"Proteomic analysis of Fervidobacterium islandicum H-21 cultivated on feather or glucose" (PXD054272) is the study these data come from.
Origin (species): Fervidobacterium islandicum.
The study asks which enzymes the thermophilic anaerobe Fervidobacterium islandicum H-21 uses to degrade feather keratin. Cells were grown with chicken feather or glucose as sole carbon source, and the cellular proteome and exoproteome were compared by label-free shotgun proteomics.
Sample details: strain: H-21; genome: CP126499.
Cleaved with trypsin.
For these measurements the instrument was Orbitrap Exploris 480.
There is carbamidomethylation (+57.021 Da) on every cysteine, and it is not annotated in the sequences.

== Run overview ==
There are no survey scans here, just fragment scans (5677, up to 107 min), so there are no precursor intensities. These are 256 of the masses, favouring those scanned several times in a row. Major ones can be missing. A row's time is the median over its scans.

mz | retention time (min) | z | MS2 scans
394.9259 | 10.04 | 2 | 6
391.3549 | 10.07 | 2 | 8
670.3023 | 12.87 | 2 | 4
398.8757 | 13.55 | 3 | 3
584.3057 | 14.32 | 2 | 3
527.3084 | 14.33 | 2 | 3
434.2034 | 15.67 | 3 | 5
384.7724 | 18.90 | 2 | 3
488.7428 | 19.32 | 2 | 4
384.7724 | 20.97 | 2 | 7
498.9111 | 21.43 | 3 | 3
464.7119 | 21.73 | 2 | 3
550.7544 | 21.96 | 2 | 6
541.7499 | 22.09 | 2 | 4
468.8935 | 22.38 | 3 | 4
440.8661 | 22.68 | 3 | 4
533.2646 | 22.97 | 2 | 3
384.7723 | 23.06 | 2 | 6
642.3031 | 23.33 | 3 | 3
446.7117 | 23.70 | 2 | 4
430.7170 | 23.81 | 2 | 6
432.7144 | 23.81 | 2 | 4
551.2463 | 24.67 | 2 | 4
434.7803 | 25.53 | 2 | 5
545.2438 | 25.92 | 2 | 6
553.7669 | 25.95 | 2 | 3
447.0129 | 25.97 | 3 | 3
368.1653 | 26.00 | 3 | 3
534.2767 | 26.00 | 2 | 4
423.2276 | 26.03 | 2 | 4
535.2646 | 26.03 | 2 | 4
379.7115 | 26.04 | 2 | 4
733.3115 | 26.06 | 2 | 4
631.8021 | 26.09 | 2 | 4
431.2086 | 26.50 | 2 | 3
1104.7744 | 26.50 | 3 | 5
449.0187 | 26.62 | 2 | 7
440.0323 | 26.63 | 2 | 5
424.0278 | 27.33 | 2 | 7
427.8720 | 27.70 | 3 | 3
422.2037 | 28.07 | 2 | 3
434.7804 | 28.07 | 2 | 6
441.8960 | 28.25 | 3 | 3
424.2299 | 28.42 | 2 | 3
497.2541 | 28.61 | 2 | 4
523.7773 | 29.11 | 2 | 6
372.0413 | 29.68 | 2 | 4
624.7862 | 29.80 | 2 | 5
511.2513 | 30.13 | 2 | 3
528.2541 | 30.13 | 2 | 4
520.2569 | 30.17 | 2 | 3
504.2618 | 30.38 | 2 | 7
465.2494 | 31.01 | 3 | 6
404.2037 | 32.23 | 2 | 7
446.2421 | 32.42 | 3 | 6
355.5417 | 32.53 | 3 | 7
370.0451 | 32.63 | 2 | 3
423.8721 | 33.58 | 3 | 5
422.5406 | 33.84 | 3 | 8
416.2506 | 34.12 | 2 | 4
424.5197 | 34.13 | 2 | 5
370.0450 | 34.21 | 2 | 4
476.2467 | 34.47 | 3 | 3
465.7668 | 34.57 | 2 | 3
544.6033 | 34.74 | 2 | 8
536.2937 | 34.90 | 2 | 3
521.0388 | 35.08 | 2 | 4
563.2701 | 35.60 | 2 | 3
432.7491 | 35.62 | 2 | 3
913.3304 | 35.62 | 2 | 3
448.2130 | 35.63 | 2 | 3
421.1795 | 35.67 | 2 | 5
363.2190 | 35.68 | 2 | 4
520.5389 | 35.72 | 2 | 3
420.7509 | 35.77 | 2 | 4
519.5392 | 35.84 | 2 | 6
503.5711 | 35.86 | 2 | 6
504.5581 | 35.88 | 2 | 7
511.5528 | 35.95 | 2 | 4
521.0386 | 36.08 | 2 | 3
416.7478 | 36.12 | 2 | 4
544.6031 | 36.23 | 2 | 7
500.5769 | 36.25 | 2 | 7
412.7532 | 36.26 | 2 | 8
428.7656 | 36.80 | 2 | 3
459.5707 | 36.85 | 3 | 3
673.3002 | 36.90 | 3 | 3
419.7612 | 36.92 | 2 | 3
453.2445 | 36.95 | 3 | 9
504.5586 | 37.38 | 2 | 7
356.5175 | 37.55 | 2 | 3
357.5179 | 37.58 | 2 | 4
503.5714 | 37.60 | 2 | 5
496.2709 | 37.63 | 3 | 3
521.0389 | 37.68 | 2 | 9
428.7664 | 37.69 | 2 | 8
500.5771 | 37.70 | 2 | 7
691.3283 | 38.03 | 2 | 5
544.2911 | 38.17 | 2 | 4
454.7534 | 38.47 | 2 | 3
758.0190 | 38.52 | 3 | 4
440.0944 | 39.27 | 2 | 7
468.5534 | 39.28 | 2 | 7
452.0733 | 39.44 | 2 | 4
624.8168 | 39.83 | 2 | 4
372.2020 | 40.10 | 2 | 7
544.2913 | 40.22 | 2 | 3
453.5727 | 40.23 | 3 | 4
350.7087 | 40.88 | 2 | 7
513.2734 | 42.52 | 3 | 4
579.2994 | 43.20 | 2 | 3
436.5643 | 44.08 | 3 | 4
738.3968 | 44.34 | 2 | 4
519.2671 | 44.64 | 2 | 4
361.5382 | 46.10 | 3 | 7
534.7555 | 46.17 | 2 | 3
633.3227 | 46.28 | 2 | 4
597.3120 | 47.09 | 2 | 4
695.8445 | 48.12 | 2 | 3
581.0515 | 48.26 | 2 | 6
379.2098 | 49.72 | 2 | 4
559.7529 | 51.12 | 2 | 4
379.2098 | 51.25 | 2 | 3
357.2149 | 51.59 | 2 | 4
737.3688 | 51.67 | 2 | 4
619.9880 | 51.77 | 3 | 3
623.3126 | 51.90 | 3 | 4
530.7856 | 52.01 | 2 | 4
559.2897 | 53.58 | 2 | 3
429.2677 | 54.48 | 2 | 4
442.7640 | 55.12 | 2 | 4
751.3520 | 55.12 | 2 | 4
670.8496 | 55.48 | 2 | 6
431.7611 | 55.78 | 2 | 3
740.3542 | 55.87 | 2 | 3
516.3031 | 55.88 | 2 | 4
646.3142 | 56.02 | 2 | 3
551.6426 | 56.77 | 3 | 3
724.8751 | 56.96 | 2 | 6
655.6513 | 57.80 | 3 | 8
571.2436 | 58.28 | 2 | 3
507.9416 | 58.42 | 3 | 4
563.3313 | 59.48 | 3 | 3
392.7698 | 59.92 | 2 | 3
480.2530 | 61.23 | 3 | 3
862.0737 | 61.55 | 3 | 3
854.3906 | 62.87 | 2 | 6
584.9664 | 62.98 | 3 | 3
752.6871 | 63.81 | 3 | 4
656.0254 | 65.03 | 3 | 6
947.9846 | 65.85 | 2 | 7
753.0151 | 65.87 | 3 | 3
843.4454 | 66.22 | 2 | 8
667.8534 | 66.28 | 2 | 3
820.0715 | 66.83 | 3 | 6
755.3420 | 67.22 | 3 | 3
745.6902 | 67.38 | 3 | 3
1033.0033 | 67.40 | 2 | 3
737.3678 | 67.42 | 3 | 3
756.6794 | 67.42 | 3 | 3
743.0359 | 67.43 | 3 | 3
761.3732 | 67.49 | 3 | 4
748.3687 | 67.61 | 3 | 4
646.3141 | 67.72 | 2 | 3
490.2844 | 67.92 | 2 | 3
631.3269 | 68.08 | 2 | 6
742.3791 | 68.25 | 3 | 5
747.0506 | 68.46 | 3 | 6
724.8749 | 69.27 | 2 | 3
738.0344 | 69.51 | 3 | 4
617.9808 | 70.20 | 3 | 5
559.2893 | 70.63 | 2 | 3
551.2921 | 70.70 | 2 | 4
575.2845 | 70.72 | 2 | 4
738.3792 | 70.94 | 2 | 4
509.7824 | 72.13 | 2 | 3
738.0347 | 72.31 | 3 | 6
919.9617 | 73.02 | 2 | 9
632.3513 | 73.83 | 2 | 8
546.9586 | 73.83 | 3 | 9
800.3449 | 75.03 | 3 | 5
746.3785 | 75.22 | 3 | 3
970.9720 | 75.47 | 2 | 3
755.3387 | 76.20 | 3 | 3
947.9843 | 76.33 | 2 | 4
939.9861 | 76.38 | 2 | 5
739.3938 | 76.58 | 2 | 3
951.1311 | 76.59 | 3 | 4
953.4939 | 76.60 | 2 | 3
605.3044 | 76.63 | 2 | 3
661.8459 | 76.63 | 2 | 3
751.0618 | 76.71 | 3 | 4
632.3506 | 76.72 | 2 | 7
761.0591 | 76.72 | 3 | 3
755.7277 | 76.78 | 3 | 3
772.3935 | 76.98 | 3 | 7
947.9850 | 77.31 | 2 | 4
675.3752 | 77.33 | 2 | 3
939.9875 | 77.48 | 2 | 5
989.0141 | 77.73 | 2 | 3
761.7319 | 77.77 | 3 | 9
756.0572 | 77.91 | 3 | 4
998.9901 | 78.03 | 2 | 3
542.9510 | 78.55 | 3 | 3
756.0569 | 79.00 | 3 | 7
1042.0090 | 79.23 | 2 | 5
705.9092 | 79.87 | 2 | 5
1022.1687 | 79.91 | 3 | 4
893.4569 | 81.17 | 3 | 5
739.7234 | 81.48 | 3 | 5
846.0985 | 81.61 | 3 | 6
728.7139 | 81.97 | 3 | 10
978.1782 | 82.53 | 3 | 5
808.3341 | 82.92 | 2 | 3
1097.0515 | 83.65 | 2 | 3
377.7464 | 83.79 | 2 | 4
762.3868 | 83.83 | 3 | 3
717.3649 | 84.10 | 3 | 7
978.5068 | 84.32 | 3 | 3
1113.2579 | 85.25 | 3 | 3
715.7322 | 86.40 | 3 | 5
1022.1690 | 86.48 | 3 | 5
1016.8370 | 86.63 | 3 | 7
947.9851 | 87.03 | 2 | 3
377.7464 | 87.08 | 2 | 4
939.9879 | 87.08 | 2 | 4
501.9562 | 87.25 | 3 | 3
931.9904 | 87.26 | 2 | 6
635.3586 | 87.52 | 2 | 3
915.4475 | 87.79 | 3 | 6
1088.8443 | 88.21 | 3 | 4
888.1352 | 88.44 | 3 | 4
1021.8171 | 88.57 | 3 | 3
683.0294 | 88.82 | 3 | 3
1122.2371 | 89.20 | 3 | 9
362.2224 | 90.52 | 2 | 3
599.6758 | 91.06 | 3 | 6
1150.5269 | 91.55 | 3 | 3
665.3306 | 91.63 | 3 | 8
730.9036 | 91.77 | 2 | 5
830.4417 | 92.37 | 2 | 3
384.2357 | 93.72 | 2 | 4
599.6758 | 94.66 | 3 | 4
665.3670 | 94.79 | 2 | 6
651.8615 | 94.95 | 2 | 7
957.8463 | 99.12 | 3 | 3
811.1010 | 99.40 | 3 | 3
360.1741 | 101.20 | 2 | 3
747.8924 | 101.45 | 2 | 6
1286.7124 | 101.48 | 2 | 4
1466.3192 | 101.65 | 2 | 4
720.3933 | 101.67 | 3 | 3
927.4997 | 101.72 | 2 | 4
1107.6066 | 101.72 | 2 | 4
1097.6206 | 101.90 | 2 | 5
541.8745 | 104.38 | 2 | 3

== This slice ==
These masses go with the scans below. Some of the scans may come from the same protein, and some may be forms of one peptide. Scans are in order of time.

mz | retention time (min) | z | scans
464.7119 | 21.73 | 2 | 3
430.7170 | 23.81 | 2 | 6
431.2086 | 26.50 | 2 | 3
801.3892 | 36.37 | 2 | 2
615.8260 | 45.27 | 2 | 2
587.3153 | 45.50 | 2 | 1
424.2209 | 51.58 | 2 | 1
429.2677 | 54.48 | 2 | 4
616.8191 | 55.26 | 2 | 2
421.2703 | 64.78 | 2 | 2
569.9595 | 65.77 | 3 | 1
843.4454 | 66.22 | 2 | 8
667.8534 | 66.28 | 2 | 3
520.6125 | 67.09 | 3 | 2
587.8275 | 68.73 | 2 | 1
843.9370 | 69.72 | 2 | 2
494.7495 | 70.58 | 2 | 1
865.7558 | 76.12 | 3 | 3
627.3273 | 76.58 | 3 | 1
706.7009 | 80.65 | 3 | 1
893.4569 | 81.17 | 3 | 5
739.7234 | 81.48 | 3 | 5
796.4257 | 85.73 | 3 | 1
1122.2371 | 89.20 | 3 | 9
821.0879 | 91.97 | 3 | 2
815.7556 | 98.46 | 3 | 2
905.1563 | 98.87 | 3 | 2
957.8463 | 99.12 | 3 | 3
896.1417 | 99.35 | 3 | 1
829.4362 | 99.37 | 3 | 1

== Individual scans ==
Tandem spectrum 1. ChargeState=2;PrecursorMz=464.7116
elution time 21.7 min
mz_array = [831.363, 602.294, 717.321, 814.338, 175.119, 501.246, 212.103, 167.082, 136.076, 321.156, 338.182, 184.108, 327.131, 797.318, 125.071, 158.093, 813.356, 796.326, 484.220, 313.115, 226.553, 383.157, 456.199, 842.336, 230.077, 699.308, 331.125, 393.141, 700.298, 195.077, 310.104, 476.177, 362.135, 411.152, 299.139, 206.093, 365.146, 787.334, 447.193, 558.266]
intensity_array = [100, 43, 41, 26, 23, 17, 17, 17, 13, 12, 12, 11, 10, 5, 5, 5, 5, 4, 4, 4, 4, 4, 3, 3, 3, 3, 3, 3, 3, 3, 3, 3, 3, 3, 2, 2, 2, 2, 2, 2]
Identified fragments: 175.119 -> y1; 338.182 -> y2; 501.246 -> y3; 602.294 -> y4; 717.321 -> y5; 831.363 -> y6; 212.103 -> b2; 327.131 -> b3; 158.093 -> y1-NH3; 321.156 -> y2-NH3; 484.220 -> y3-NH3; 699.308 -> y5-H2O; 700.298 -> y5-NH3; 813.356 -> y6-H2O; 814.338 -> y6-NH3; 195.077 -> b2-NH3; 310.104 -> b3-NH3; 411.152 -> b4-NH3; 184.108 -> a2; 299.139 -> a3; 456.199 -> precursor-NH3++; 230.077 -> int(ND); 313.115 -> int(NDT-H2O); 331.125 -> int(NDT); 136.076 -> immonium Y
Best hit: PNDTYYR
Certainty: 99%
Also possible: nothing close

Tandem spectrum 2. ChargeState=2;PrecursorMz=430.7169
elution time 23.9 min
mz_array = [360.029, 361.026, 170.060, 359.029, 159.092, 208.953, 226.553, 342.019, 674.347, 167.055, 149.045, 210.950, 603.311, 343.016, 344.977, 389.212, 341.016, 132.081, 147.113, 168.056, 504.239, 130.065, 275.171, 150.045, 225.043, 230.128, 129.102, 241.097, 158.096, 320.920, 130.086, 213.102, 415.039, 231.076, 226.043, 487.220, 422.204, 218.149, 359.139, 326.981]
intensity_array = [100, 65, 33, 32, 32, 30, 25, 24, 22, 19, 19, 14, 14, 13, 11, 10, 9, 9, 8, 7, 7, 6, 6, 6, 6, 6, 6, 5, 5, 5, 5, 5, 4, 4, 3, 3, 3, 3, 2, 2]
Identified fragments: 147.113 -> y1; 218.149 -> y2; 275.171 -> y3; 389.212 -> y4; 504.239 -> y5; 603.311 -> y6; 674.347 -> y7; 129.102 -> y1-H2O; 130.086 -> y1-NH3; 487.220 -> y5-NH3; 230.128 -> a2; 422.204 -> precursor-NH3++; 159.092 -> immonium W
Best hit: WAVDNGAK
Certainty: 99%
Also possible: nothing close

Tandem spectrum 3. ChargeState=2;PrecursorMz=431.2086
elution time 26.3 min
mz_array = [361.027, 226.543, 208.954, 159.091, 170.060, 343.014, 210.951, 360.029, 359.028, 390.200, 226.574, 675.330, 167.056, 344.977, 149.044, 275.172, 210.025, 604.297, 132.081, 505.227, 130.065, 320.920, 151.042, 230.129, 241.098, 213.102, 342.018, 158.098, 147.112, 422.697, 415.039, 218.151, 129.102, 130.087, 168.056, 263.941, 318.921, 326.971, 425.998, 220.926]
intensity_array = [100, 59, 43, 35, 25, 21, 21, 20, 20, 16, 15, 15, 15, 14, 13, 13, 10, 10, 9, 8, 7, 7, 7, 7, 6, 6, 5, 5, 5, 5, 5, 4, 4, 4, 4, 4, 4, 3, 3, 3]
Compared with scan 2, this peptide measures about 0.98 Da heavier. Recurring here: that scan's y1, y2 and y3. Moved by the same mass: that scan's y4 to 390.200, y5 to 505.227, y6 to 604.297, y7 to 675.330.
Identified fragments: 147.112 -> y1; 218.151 -> y2; 275.172 -> y3; 390.200 -> y4; 505.227 -> y5; 604.297 -> y6; 675.330 -> y7; 129.102 -> y1-H2O; 130.087 -> y1-NH3; 230.129 -> a2; 422.697 -> precursor-NH3++; 159.091 -> immonium W
Best hit: WAVDN(+0.98)GAK
Certainty: 99%
Also possible: nothing close

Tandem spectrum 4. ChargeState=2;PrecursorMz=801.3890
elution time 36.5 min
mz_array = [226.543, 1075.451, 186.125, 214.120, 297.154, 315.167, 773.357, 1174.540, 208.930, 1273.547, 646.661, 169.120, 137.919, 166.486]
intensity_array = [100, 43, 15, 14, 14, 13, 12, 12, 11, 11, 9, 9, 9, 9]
Identified fragments: 773.357 -> y7; 1075.451 -> y10; 1174.540 -> y11; 214.120 -> b2; 315.167 -> b3; 297.154 -> b3-H2O; 186.125 -> a2
Best hit: NVTLVCAAGNENRPS
Certainty: 90%
Also possible: nothing close

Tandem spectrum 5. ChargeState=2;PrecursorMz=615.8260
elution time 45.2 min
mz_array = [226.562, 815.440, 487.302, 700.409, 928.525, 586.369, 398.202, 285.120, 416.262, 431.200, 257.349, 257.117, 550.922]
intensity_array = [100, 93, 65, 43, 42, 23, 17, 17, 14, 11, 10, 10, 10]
Identified fragments: 416.262 -> y4; 487.302 -> y5; 586.369 -> y6; 700.409 -> y7; 815.440 -> y8; 928.525 -> y9; 285.120 -> b4-H2O; 398.202 -> b5-H2O
Best hit: GSGTLDNVAAGIR
Certainty: 99%
Also possible: nothing close

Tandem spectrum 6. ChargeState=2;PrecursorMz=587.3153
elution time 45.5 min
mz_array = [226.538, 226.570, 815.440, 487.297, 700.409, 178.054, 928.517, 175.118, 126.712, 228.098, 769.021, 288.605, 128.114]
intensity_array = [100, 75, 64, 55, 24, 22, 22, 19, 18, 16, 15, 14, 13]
Relative to scan 5, the neutral mass is about 57.02 Da lighter. The peaks in common include that scan's y5, y7, y8 and y9.
Identified fragments: 175.118 -> y1; 487.297 -> y5; 700.409 -> y7; 815.440 -> y8; 928.517 -> y9; 228.098 -> b3-H2O
Best hit: SGTLDNVAAGIR
Certainty: 90%
Also possible: nothing close

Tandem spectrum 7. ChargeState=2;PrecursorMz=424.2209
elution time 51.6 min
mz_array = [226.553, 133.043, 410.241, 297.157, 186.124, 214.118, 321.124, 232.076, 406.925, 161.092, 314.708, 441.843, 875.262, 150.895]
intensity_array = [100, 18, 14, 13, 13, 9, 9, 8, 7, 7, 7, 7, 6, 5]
Identified fragments: 161.092 -> y2; 321.124 -> y3; 214.118 -> b2; 297.157 -> b3-H2O; 410.241 -> b4-H2O; 186.124 -> a2; 133.043 -> immonium C(cam)
Best hit: NVTLVCAA
Certainty: 65%
Also possible: nothing close

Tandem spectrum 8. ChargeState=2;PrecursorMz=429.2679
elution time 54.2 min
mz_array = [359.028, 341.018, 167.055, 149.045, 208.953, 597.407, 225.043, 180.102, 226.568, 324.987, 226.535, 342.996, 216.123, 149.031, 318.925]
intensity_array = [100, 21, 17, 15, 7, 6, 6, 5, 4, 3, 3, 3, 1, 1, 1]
Identified fragments: 597.407 -> y5
Best hit: IM(+15.99)PIRVL
Certainty: 55%
Also possible: nothing close

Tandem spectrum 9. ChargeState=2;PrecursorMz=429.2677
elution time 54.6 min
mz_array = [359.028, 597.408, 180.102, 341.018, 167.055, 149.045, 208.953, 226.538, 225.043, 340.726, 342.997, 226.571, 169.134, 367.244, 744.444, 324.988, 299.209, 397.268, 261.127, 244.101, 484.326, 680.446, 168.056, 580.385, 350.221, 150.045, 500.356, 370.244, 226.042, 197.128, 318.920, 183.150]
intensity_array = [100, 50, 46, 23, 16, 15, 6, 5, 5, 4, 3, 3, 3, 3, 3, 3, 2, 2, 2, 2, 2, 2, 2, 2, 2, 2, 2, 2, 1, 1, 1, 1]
Identified fragments: 500.356 -> y4; 597.408 -> y5; 299.209 -> y5++; 744.444 -> y6; 261.127 -> b2; 370.244 -> y3-NH3; 580.385 -> y5-NH3; 680.446 -> y6-CH4SO; 197.128 -> b2-CH4SO; 397.268 -> precursor-CH4SO++
Best hit: IM(+15.99)PIRVL
Certainty: 95%
Also possible: nothing close

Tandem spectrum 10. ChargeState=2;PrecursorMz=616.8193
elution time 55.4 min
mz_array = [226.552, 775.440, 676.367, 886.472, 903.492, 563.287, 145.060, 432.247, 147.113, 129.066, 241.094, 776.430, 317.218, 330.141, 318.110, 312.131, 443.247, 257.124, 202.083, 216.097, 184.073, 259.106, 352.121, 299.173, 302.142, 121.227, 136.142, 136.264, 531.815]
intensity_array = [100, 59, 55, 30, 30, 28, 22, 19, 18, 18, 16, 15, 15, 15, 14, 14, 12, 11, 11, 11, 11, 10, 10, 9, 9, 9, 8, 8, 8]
Identified fragments: 147.113 -> y1; 317.218 -> y3; 432.247 -> y4; 563.287 -> y5; 676.367 -> y6; 775.440 -> y7; 903.492 -> y8; 202.083 -> b3; 259.106 -> b4; 330.141 -> b5; 886.472 -> y8-NH3; 443.247 -> y8-H2O++; 184.073 -> b3-H2O; 241.094 -> b4-H2O; 312.131 -> b5-H2O; 129.066 -> int(GA); 145.060 -> int(GS); 216.097 -> int(SGA); 257.124 -> int(GAQ); 299.173 -> int(AQV); 318.110 -> int(MDA)
Best hit: GGSGAQVLMDAVK
Certainty: 99%
Also possible: nothing close

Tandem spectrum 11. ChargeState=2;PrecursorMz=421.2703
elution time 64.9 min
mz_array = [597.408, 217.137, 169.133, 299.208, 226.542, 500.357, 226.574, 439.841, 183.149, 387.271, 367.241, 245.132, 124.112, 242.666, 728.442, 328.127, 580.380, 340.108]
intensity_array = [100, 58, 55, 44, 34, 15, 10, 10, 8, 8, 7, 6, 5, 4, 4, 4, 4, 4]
Against scan 9, this peptide measures about 15.99 Da lighter. The peaks in common include scan 9's y4, y5 and y5++. Shifted by that mass: that scan's b2 to 245.132, y6 to 728.442.
Identified fragments: 387.271 -> y3; 500.357 -> y4; 597.408 -> y5; 299.208 -> y5++; 728.442 -> y6; 245.132 -> b2; 580.380 -> y5-NH3; 217.137 -> a2
Best hit: IMPIRVL
Certainty: 98%
Also possible: nothing close

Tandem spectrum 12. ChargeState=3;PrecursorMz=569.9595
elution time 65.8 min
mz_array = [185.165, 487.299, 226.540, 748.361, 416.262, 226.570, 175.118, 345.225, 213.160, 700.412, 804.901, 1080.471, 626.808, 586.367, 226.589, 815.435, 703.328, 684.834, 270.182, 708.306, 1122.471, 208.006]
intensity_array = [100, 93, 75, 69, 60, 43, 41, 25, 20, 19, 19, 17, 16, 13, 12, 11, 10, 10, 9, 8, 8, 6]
Against scan 5, this peptide measures about 477.22 Da heavier. Shared peaks include that scan's y4, y5, y6 and y7.
Identified fragments: 175.118 -> y1; 345.225 -> y3; 416.262 -> y4; 487.299 -> y5; 586.367 -> y6; 700.412 -> y7; 748.361 -> y16++; 804.901 -> y17++; 213.160 -> b2; 270.182 -> b3; 185.165 -> a2
Best hit: VLGADGSGTLDNVAAGIR + a sodium ion in place of a proton (+21.982 Da) (site open)
Certainty: 90%
Also possible: nothing close

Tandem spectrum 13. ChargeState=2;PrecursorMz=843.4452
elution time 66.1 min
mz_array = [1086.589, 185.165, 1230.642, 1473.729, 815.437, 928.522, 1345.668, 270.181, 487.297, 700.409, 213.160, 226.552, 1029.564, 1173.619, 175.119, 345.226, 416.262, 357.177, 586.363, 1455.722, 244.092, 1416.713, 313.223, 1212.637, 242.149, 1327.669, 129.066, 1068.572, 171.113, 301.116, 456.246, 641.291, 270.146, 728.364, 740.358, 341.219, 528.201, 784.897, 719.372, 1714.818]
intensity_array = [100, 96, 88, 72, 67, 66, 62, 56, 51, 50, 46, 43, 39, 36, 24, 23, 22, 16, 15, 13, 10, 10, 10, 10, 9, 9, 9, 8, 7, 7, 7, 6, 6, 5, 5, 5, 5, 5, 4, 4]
Against scan 12, this peptide measures about 21.98 Da lighter. The peaks in common include scan 12's b2, b3, y1, y3, y4, y5, y6 and y7.
Identified fragments: 175.119 -> y1; 345.226 -> y3; 416.262 -> y4; 487.297 -> y5; 586.363 -> y6; 700.409 -> y7; 815.437 -> y8; 928.522 -> y9; 1029.564 -> y10; 1086.589 -> y11; 1173.619 -> y12; 1230.642 -> y13; 1345.668 -> y14; 1416.713 -> y15; 1473.729 -> y16; 213.160 -> b2; 270.181 -> b3; 341.219 -> b4; 456.246 -> b5; 1068.572 -> y11-H2O; 1212.637 -> y13-H2O; 1327.669 -> y14-H2O; 1455.722 -> y16-H2O; 728.364 -> y16-H2O++; 784.897 -> y17-H2O++; 740.358 -> b9-H2O; 185.165 -> a2; 313.223 -> a4; 129.066 -> int(GA); 171.113 -> int(LG); 242.149 -> int(LGA); 244.092 -> int(GAD); 301.116 -> int(GADG); 357.177 -> int(LGAD)
Best hit: VLGADGSGTLDNVAAGIR
Certainty: 99%
Also possible: nothing close

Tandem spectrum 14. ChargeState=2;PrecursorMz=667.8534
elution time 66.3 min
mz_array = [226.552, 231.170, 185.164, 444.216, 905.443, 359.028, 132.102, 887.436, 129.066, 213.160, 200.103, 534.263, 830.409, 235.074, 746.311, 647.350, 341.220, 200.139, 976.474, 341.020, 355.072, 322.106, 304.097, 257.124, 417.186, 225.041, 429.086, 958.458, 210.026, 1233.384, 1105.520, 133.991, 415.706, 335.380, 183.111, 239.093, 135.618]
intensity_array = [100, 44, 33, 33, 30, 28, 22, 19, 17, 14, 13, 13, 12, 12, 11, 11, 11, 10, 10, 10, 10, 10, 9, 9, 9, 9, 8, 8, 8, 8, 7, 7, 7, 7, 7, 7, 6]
Identified fragments: 132.102 -> y1; 231.170 -> y2; 213.160 -> b2; 534.263 -> b5; 647.350 -> b6; 905.443 -> b10; 976.474 -> b11; 341.220 -> y3-H2O; 1105.520 -> y12-NH3; 830.409 -> b9-H2O; 887.436 -> b10-H2O; 958.458 -> b11-H2O; 185.164 -> a2; 257.124 -> int(GAQ); 304.097 -> int(SM(+15.99)S-H2O); 322.106 -> int(SM(+15.99)S)
Best hit: IVSM(+15.99)SLGGSGAQVL
Certainty: 99%
Also possible: nothing close

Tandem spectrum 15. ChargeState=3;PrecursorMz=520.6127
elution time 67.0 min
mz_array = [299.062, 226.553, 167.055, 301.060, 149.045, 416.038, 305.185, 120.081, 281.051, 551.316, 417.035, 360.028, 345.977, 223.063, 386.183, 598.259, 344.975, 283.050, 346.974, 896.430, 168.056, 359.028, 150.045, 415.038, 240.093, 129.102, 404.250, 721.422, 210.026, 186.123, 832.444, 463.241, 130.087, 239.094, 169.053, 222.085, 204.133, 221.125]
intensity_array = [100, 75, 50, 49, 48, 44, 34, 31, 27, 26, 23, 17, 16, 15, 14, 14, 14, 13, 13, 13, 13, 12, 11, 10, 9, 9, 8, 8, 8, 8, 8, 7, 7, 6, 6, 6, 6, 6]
Identified fragments: 204.133 -> y2; 305.185 -> y3; 404.250 -> y4; 551.316 -> y5; 721.422 -> y7; 386.183 -> b3; 598.259 -> b5; 896.430 -> b8; 129.102 -> y1-H2O; 130.087 -> y1-NH3; 186.123 -> y2-H2O; 832.444 -> y8-NH3; 221.125 -> a2; 120.081 -> immonium F
Best hit: FTHPDLQGIFVTGK
Certainty: 99%
Also possible: nothing close

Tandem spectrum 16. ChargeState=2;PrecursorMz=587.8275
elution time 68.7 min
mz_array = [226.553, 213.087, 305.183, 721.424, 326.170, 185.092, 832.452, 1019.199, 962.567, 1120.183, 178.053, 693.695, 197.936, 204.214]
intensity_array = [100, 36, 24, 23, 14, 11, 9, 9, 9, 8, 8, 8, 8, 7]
Relative to scan 15, this peptide measures about 385.18 Da lighter. The peaks in common include that scan's y3 and y7. Shifted by that mass: scan 15's b5 to 213.087 (b2 here).
Identified fragments: 305.183 -> y3; 721.424 -> y7; 962.567 -> y9; 213.087 -> b2; 326.170 -> b3; 832.452 -> y8-NH3; 185.092 -> a2
Best hit: PDLQGIFVTGK
Certainty: 90%
Also possible: nothing close

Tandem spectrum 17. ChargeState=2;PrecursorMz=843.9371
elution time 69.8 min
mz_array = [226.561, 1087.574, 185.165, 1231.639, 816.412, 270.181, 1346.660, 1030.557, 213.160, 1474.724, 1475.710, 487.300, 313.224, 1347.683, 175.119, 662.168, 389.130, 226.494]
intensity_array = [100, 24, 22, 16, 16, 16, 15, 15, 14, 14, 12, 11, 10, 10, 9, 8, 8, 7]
Relative to scan 13, this peptide measures about 0.98 Da heavier. The peaks in common include that scan's b2, b3, y1 and y5. Shifted by that mass: scan 13's y8 to 816.412, y10 to 1030.557, y11 to 1087.574, y13 to 1231.639, y14 to 1346.660.
Identified fragments: 175.119 -> y1; 487.300 -> y5; 816.412 -> y8; 1030.557 -> y10; 1087.574 -> y11; 1231.639 -> y13; 1346.660 -> y14; 1474.724 -> y16; 213.160 -> b2; 270.181 -> b3; 185.165 -> a2
Best hit: VLGADGSGTLDN(+0.98)VAAGIR
Certainty: 90%
Also possible: nothing close

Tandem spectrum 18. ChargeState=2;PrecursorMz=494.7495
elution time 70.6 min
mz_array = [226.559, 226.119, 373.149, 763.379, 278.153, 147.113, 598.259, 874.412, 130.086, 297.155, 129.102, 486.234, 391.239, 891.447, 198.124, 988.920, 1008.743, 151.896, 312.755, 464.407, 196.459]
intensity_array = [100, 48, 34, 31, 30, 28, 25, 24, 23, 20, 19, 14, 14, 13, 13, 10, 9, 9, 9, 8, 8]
Identified fragments: 147.113 -> y1; 278.153 -> y2; 391.239 -> y3; 763.379 -> y6; 891.447 -> y7; 226.119 -> b2; 297.155 -> b3; 598.259 -> b5; 129.102 -> y1-H2O; 130.086 -> y1-NH3; 874.412 -> y7-NH3; 198.124 -> a2; 486.234 -> precursor-NH3++; 373.149 -> int(AWD)
Best hit: PQAWDIMK
Certainty: 99%
Also possible: nothing close

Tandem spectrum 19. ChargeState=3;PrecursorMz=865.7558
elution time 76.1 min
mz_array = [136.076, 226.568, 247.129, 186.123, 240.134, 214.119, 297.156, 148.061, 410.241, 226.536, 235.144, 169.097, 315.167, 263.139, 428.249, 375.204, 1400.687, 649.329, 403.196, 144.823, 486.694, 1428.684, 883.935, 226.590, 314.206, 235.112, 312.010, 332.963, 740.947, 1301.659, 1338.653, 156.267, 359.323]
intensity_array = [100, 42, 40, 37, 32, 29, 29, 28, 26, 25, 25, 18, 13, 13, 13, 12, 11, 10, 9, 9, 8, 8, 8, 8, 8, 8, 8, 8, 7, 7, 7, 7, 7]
Identified fragments: 148.061 -> y1; 247.129 -> y2; 214.119 -> b2; 315.167 -> b3; 428.249 -> b4; 297.156 -> b3-H2O; 410.241 -> b4-H2O; 186.123 -> a2; 169.097 -> int(PA); 235.144 -> int(YV-CO); 240.134 -> int(PAA); 263.139 -> int(YV); 314.206 -> int(VTL); 403.196 -> int(YPAA); 136.076 -> immonium Y
Best hit: NVTLVCAAGNENRPSLSYPAAYVE
Certainty: 90%
Also possible: nothing close

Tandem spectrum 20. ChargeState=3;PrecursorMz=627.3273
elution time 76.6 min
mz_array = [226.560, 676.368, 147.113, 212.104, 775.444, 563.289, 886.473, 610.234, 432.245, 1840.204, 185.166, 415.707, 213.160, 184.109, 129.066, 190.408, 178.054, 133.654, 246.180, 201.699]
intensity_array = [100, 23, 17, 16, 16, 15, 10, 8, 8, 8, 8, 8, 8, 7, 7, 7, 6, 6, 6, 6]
Identified fragments: 147.113 -> y1; 246.180 -> y2; 432.245 -> y4; 563.289 -> y5; 676.368 -> y6; 775.444 -> y7; 213.160 -> b2; 886.473 -> y8-NH3; 185.166 -> a2
Best hit: IVSM(+15.99)SLGGSGAQVLMDAVK as its M+1 isotope
Certainty: 90%
Also possible: nothing close

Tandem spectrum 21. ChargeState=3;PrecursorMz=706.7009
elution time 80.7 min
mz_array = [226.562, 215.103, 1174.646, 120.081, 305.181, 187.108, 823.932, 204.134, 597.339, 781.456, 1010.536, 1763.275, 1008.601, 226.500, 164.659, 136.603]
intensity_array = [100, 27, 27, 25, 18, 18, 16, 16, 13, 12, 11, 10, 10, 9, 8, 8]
Identified fragments: 204.134 -> y2; 305.181 -> y3; 1174.646 -> y11; 823.932 -> y15++; 215.103 -> b2; 187.108 -> a2; 120.081 -> immonium F
Best hit: VDTGVSFTHPDLQGIFVTGK
Certainty: 90%
Also possible: nothing close

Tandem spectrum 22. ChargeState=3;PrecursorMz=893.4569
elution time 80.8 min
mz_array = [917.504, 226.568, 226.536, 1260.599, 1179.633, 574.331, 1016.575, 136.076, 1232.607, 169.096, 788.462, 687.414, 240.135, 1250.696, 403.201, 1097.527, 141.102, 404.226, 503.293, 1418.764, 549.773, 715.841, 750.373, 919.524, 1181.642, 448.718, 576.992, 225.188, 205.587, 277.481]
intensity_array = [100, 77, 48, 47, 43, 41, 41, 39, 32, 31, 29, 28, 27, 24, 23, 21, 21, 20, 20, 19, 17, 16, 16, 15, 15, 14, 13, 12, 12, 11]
Identified fragments: 404.226 -> y4; 503.293 -> y5; 574.331 -> y6; 687.414 -> y7; 788.462 -> y8; 917.504 -> y9; 1016.575 -> y10; 1179.633 -> y11; 1418.764 -> y14; 1097.527 -> b11; 1260.599 -> b12; 750.373 -> b15++; 1232.607 -> a12; 141.102 -> int(PA-CO); 169.096 -> int(PA); 240.135 -> int(PAA); 136.076 -> immonium Y
Best hit: AAGNENRPSLSYPAAYVETIAVGATR
Certainty: 90%
Also possible: nothing close

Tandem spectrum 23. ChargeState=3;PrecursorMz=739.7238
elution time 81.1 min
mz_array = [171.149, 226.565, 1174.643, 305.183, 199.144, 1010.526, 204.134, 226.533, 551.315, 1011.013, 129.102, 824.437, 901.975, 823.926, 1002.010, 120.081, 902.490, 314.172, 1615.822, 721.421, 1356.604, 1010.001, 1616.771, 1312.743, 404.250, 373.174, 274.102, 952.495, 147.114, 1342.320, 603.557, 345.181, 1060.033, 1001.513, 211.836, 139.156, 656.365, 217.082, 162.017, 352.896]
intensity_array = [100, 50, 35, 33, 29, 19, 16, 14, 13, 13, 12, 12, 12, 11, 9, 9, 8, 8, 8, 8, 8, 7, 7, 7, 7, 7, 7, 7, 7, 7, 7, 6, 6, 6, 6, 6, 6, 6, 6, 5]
Against scan 21, this peptide measures about 99.07 Da heavier. The peaks in common include scan 21's y2, y3, y11 and y15++. Shifted by that mass: scan 21's b2 to 314.172 (b3 here).
Identified fragments: 147.114 -> y1; 204.134 -> y2; 305.183 -> y3; 404.250 -> y4; 551.315 -> y5; 721.421 -> y7; 1174.643 -> y11; 656.365 -> y12++; 823.926 -> y15++; 901.975 -> y17++; 952.495 -> y18++; 1010.001 -> y19++; 199.144 -> b2; 314.172 -> b3; 129.102 -> y1-H2O; 1001.513 -> y19-NH3++; 171.149 -> a2; 217.082 -> int(DT); 274.102 -> int(DTG); 373.174 -> int(VDTG); 120.081 -> immonium F; 1002.010 -> y19-NH3++ M+1
Best hit: VVDTGVSFTHPDLQGIFVTGK
Certainty: 99%
Also possible: nothing close

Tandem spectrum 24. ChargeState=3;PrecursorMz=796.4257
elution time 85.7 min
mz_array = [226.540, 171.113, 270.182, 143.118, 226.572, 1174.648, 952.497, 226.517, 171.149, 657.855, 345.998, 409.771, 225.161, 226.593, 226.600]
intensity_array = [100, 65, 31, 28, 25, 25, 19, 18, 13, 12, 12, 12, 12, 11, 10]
Identified fragments: 1174.648 -> y11; 952.497 -> y18++; 171.113 -> b2; 270.182 -> b3; 143.118 -> a2
Best hit: VAVVDTGVSFTHPDLQGIFVTGK
Certainty: 60%
Also possible: nothing close

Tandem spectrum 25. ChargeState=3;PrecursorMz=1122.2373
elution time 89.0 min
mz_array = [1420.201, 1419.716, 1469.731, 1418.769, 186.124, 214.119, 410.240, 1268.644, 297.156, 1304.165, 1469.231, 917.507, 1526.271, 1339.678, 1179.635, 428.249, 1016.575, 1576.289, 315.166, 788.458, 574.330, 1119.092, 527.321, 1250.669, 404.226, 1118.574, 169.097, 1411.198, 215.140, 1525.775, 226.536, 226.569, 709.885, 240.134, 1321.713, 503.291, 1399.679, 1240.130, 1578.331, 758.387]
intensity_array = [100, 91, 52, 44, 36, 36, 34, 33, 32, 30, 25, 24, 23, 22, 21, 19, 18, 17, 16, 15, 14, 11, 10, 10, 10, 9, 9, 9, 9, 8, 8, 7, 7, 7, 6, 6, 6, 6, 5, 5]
Relative to scan 22, the neutral mass is about 686.34 Da heavier. Recurring here: that scan's y4, y5, y6, y8, y9, y10, y11 and y14.
Identified fragments: 404.226 -> y4; 503.291 -> y5; 574.330 -> y6; 788.458 -> y8; 917.507 -> y9; 1016.575 -> y10; 1179.635 -> y11; 1250.669 -> y12; 1321.713 -> y13; 1418.769 -> y14; 709.885 -> y14++; 1240.130 -> y23++; 1268.644 -> y24++; 1304.165 -> y25++; 1339.678 -> y26++; 1469.231 -> y28++; 1525.775 -> y29++; 1576.289 -> y30++; 214.119 -> b2; 315.166 -> b3; 428.249 -> b4; 527.321 -> b5; 758.387 -> b7; 1399.679 -> b13; 1411.198 -> y27-NH3++; 297.156 -> b3-H2O; 410.240 -> b4-H2O; 186.124 -> a2; 169.097 -> int(PA); 215.140 -> int(TL); 240.134 -> int(PAA); 1469.731 -> y28++ M+1; 1526.271 -> y29++ M+1
Best hit: NVTLVCAAGNENRPSLSYPAAYVETIAVGATR
Certainty: 99%
Also possible: nothing close

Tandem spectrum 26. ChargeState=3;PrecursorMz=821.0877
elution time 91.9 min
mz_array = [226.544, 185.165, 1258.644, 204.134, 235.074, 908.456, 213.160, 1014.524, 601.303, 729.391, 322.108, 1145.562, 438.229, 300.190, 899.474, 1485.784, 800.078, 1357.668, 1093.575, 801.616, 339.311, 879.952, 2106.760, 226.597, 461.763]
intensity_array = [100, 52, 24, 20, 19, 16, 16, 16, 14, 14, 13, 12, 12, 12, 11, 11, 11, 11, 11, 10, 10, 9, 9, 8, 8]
Identified fragments: 204.134 -> y2; 438.229 -> y4; 601.303 -> y5; 729.391 -> y6; 1014.524 -> y9; 1145.562 -> y10; 1258.644 -> y11; 1485.784 -> y13; 213.160 -> b2; 300.190 -> b3; 185.165 -> a2; 235.074 -> int(SM(+15.99)); 322.108 -> int(SM(+15.99)S)
Best hit: IVSM(+15.99)SLGGSGAQVLMDAVKYAYGK
Certainty: 90%
Also possible: nothing close

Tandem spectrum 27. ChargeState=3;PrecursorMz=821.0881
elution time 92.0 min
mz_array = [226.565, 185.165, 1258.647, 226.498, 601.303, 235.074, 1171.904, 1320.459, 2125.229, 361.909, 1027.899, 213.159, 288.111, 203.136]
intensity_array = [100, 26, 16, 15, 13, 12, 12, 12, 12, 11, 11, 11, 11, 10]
The same precursor as scan 26 and at about the same time. The peaks in common include scan 26's b2, y5 and y11.
Identified fragments: 601.303 -> y5; 1258.647 -> y11; 213.159 -> b2; 185.165 -> a2
Best hit: IVSM(+15.99)SLGGSGAQVLMDAVKYAYGK
Certainty: 55%
Also possible: nothing close

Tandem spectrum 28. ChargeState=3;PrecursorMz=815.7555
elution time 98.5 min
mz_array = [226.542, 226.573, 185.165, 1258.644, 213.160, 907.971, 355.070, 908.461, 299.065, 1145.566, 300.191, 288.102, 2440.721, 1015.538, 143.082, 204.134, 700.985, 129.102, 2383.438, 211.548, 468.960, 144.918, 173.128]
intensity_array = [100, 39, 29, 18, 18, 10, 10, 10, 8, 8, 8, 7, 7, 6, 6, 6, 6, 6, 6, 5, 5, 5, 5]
Compared with scan 26, this peptide measures about 16.00 Da lighter. Recurring here: scan 26's b2, b3, y2, y10 and y11.
Identified fragments: 204.134 -> y2; 1145.566 -> y10; 1258.644 -> y11; 907.971 -> y18++; 213.160 -> b2; 300.191 -> b3; 129.102 -> y1-H2O; 185.165 -> a2
Best hit: IVSMSLGGSGAQVLMDAVKYAYGK
Certainty: 90%
Also possible: nothing close

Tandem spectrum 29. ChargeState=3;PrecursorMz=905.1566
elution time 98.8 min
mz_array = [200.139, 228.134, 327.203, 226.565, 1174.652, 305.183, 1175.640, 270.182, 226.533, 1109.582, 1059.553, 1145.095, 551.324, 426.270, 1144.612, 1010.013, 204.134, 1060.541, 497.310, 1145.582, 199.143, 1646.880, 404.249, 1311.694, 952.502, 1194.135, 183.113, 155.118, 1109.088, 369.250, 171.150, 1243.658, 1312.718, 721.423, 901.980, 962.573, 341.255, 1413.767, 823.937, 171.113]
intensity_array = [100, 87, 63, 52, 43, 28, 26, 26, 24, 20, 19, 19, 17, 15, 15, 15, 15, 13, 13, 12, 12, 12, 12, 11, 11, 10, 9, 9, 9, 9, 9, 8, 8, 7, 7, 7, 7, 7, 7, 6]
Compared with scan 23, this peptide measures about 496.30 Da heavier. Shared peaks include scan 23's y4, y5, y7, y11, y15++, y17++, y18++ and y19++.
Identified fragments: 204.134 -> y2; 305.183 -> y3; 404.249 -> y4; 551.324 -> y5; 721.423 -> y7; 962.573 -> y9; 1174.652 -> y11; 1311.694 -> y12; 1646.880 -> y15; 823.937 -> y15++; 901.980 -> y17++; 952.502 -> y18++; 1010.013 -> y19++; 1059.553 -> y20++; 1109.088 -> y21++; 1144.612 -> y22++; 1194.135 -> y23++; 1243.658 -> y24++; 228.134 -> b2; 327.203 -> b3; 426.270 -> b4; 497.310 -> b5; 200.139 -> a2; 171.113 -> int(VA); 171.150 -> int(VV-CO); 199.143 -> int(VV); 270.182 -> int(VVA); 369.250 -> int(VVAV); 1109.582 -> y21++ M+1
Best hit: NIVVAVVDTGVSFTHPDLQGIFVTGK
Certainty: 99%
Also possible: nothing close

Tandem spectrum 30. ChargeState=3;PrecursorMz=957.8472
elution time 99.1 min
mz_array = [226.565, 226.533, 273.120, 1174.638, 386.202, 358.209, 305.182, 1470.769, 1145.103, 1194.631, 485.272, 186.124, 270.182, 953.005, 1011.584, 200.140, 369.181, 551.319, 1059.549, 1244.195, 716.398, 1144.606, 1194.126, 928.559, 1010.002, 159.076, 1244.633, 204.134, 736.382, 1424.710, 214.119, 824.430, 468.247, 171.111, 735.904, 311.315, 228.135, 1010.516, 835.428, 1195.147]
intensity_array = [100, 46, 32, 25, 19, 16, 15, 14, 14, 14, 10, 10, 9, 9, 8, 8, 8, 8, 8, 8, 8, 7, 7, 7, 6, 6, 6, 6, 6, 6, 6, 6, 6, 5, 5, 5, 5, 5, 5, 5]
Against scan 29, the neutral mass is about 158.07 Da heavier. Recurring here: scan 29's y2, y3, y5, y11, y19++, y20++, y22++ and y23++. Moved by the same mass: that scan's b2 to 386.202 (b4 here), b3 to 485.272 (b5 here).
Identified fragments: 204.134 -> y2; 305.182 -> y3; 551.319 -> y5; 1174.638 -> y11; 1010.002 -> y19++; 1059.549 -> y20++; 1144.606 -> y22++; 1194.126 -> y23++; 159.076 -> b2; 273.120 -> b3; 386.202 -> b4; 485.272 -> b5; 186.124 -> y2-H2O; 369.181 -> b4-NH3; 468.247 -> b5-NH3; 358.209 -> a4; 270.182 -> int(VVA); 1145.103 -> y22++ M+1; 1194.631 -> y23++ M+1
Best hit: SANIVVAVVDTGVSFTHPDLQGIFVTGK
Certainty: 90%
Also possible: nothing close

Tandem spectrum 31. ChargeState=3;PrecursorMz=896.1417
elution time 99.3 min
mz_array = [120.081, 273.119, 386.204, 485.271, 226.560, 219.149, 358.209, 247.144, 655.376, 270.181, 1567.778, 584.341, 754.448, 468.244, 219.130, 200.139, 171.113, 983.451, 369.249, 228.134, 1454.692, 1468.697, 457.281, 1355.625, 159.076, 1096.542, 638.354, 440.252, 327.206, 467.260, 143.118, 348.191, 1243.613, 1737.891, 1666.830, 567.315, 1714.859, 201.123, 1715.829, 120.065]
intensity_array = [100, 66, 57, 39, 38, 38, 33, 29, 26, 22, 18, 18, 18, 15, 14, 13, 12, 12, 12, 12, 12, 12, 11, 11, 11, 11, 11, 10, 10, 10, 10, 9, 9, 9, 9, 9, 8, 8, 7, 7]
Relative to scan 30, the neutral mass is about 185.12 Da lighter. Recurring here: that scan's b2, b3, b4 and b5. Shifted by that mass: scan 30's y3 to 120.065 (y1 here).
Identified fragments: 120.065 -> y1; 159.076 -> b2; 273.119 -> b3; 386.204 -> b4; 485.271 -> b5; 584.341 -> b6; 655.376 -> b7; 754.448 -> b8; 201.123 -> y2-H2O; 348.191 -> y3-H2O; 467.260 -> b5-H2O; 468.244 -> b5-NH3; 567.315 -> b6-NH3; 638.354 -> b7-NH3; 358.209 -> a4; 457.281 -> a5; 143.118 -> int(VA-CO); 171.113 -> int(VA); 200.139 -> int(NI-CO); 219.149 -> int(FV-CO); 228.134 -> int(NI); 247.144 -> int(FV); 270.181 -> int(VVA); 327.206 -> int(NIV); 369.249 -> int(VVAV); 120.081 -> immonium F
Best hit: SANIVVAVVDTGVSFTHPDLQGIFVT
Certainty: 90%
Also possible: nothing close

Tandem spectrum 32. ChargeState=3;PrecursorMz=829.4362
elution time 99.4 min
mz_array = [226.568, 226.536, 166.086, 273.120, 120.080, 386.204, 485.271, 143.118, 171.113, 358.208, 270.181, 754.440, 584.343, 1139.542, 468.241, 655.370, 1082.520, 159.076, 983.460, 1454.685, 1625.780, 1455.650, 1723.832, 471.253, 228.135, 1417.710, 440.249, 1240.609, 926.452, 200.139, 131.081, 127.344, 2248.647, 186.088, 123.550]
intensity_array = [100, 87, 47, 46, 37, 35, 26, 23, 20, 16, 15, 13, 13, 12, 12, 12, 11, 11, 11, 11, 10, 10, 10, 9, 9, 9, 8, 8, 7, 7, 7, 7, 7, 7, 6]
Compared with scan 31, this peptide measures about 200.12 Da lighter. Recurring here: that scan's b2, b3, b4, b5, b6, b7 and b8.
Identified fragments: 166.086 -> y1; 1417.710 -> y13; 159.076 -> b2; 273.120 -> b3; 386.204 -> b4; 485.271 -> b5; 584.343 -> b6; 655.370 -> b7; 754.440 -> b8; 468.241 -> b5-NH3; 131.081 -> a2; 358.208 -> a4; 270.181 -> int(VVA); 120.080 -> immonium F
Best hit: SANIVVAVVDTGVSFTHPDLQGIF
Certainty: 90%
Also possible: nothing close

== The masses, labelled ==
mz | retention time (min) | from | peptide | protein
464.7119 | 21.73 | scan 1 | PNDTYYR | S8 family serine peptidase (A0AAI8CLQ9)
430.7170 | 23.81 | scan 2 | WAVDNGAK | S8 family serine peptidase (A0AAI8CLQ9)
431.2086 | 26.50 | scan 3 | WAVDN(+0.98)GAK | S8 family serine peptidase (A0AAI8CLQ9)
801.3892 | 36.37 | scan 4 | NVTLVCAAGNENRPS | S8 family serine peptidase (A0AAI8CLQ9)
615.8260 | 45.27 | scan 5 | GSGTLDNVAAGIR | S8 family serine peptidase (A0AAI8CLQ9)
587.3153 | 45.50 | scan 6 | SGTLDNVAAGIR | S8 family serine peptidase (A0AAI8CLQ9)
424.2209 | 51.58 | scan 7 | NVTLVCAA (uncertain) | S8 family serine peptidase (A0AAI8CLQ9), if the peptide is right
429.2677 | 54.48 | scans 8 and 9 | IM(+15.99)PIRVL | S8 family serine peptidase (A0AAI8CLQ9)
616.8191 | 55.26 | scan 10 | GGSGAQVLMDAVK | S8 family serine peptidase (A0AAI8CLQ9)
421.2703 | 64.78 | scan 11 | IMPIRVL | S8 family serine peptidase (A0AAI8CLQ9)
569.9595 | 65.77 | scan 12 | VLGADGSGTLDNVAAGIR + a sodium ion in place of a proton (+21.982 Da) (site open) | S8 family serine peptidase (A0AAI8CLQ9)
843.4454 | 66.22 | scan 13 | VLGADGSGTLDNVAAGIR | S8 family serine peptidase (A0AAI8CLQ9)
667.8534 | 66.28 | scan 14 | IVSM(+15.99)SLGGSGAQVL | S8 family serine peptidase (A0AAI8CLQ9)
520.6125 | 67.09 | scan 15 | FTHPDLQGIFVTGK | S8 family serine peptidase (A0AAI8CLQ9)
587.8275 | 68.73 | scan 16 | PDLQGIFVTGK | S8 family serine peptidase (A0AAI8CLQ9)
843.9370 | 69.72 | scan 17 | VLGADGSGTLDN(+0.98)VAAGIR | S8 family serine peptidase (A0AAI8CLQ9)
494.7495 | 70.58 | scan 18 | PQAWDIMK | S8 family serine peptidase (A0AAI8CLQ9)
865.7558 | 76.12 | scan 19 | NVTLVCAAGNENRPSLSYPAAYVE | S8 family serine peptidase (A0AAI8CLQ9)
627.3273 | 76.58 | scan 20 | IVSM(+15.99)SLGGSGAQVLMDAVK as its M+1 isotope | S8 family serine peptidase (A0AAI8CLQ9)
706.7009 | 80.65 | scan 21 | VDTGVSFTHPDLQGIFVTGK | S8 family serine peptidase (A0AAI8CLQ9)
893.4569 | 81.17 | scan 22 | AAGNENRPSLSYPAAYVETIAVGATR | S8 family serine peptidase (A0AAI8CLQ9)
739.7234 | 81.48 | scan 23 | VVDTGVSFTHPDLQGIFVTGK | S8 family serine peptidase (A0AAI8CLQ9)
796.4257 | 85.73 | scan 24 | VAVVDTGVSFTHPDLQGIFVTGK (uncertain) | S8 family serine peptidase (A0AAI8CLQ9), if the peptide is right
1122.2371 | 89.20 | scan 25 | NVTLVCAAGNENRPSLSYPAAYVETIAVGATR | S8 family serine peptidase (A0AAI8CLQ9)
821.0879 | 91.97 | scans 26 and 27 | IVSM(+15.99)SLGGSGAQVLMDAVKYAYGK | S8 family serine peptidase (A0AAI8CLQ9)
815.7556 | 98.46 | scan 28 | IVSMSLGGSGAQVLMDAVKYAYGK | S8 family serine peptidase (A0AAI8CLQ9)
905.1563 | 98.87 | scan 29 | NIVVAVVDTGVSFTHPDLQGIFVTGK | S8 family serine peptidase (A0AAI8CLQ9)
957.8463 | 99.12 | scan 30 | SANIVVAVVDTGVSFTHPDLQGIFVTGK | S8 family serine peptidase (A0AAI8CLQ9)
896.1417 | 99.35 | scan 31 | SANIVVAVVDTGVSFTHPDLQGIFVT | S8 family serine peptidase (A0AAI8CLQ9)
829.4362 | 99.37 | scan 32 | SANIVVAVVDTGVSFTHPDLQGIF | S8 family serine peptidase (A0AAI8CLQ9)

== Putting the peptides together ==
- Scans 1, 2, 3, 4, 5, 6, 9, 10, 11, 12, 13, 14, 15, 16, 17, 18, 19, 20, 21, 22, 23, 25, 26, 28, 29, 30, 31 and 32: 23 peptides of S8 family serine peptidase (NA23_05775, A0AAI8CLQ9). These scans cover residues 120-126, 137-172 and 220-306 of its 439 residues. Scans 7, 8, 24 and 27 may belong here too.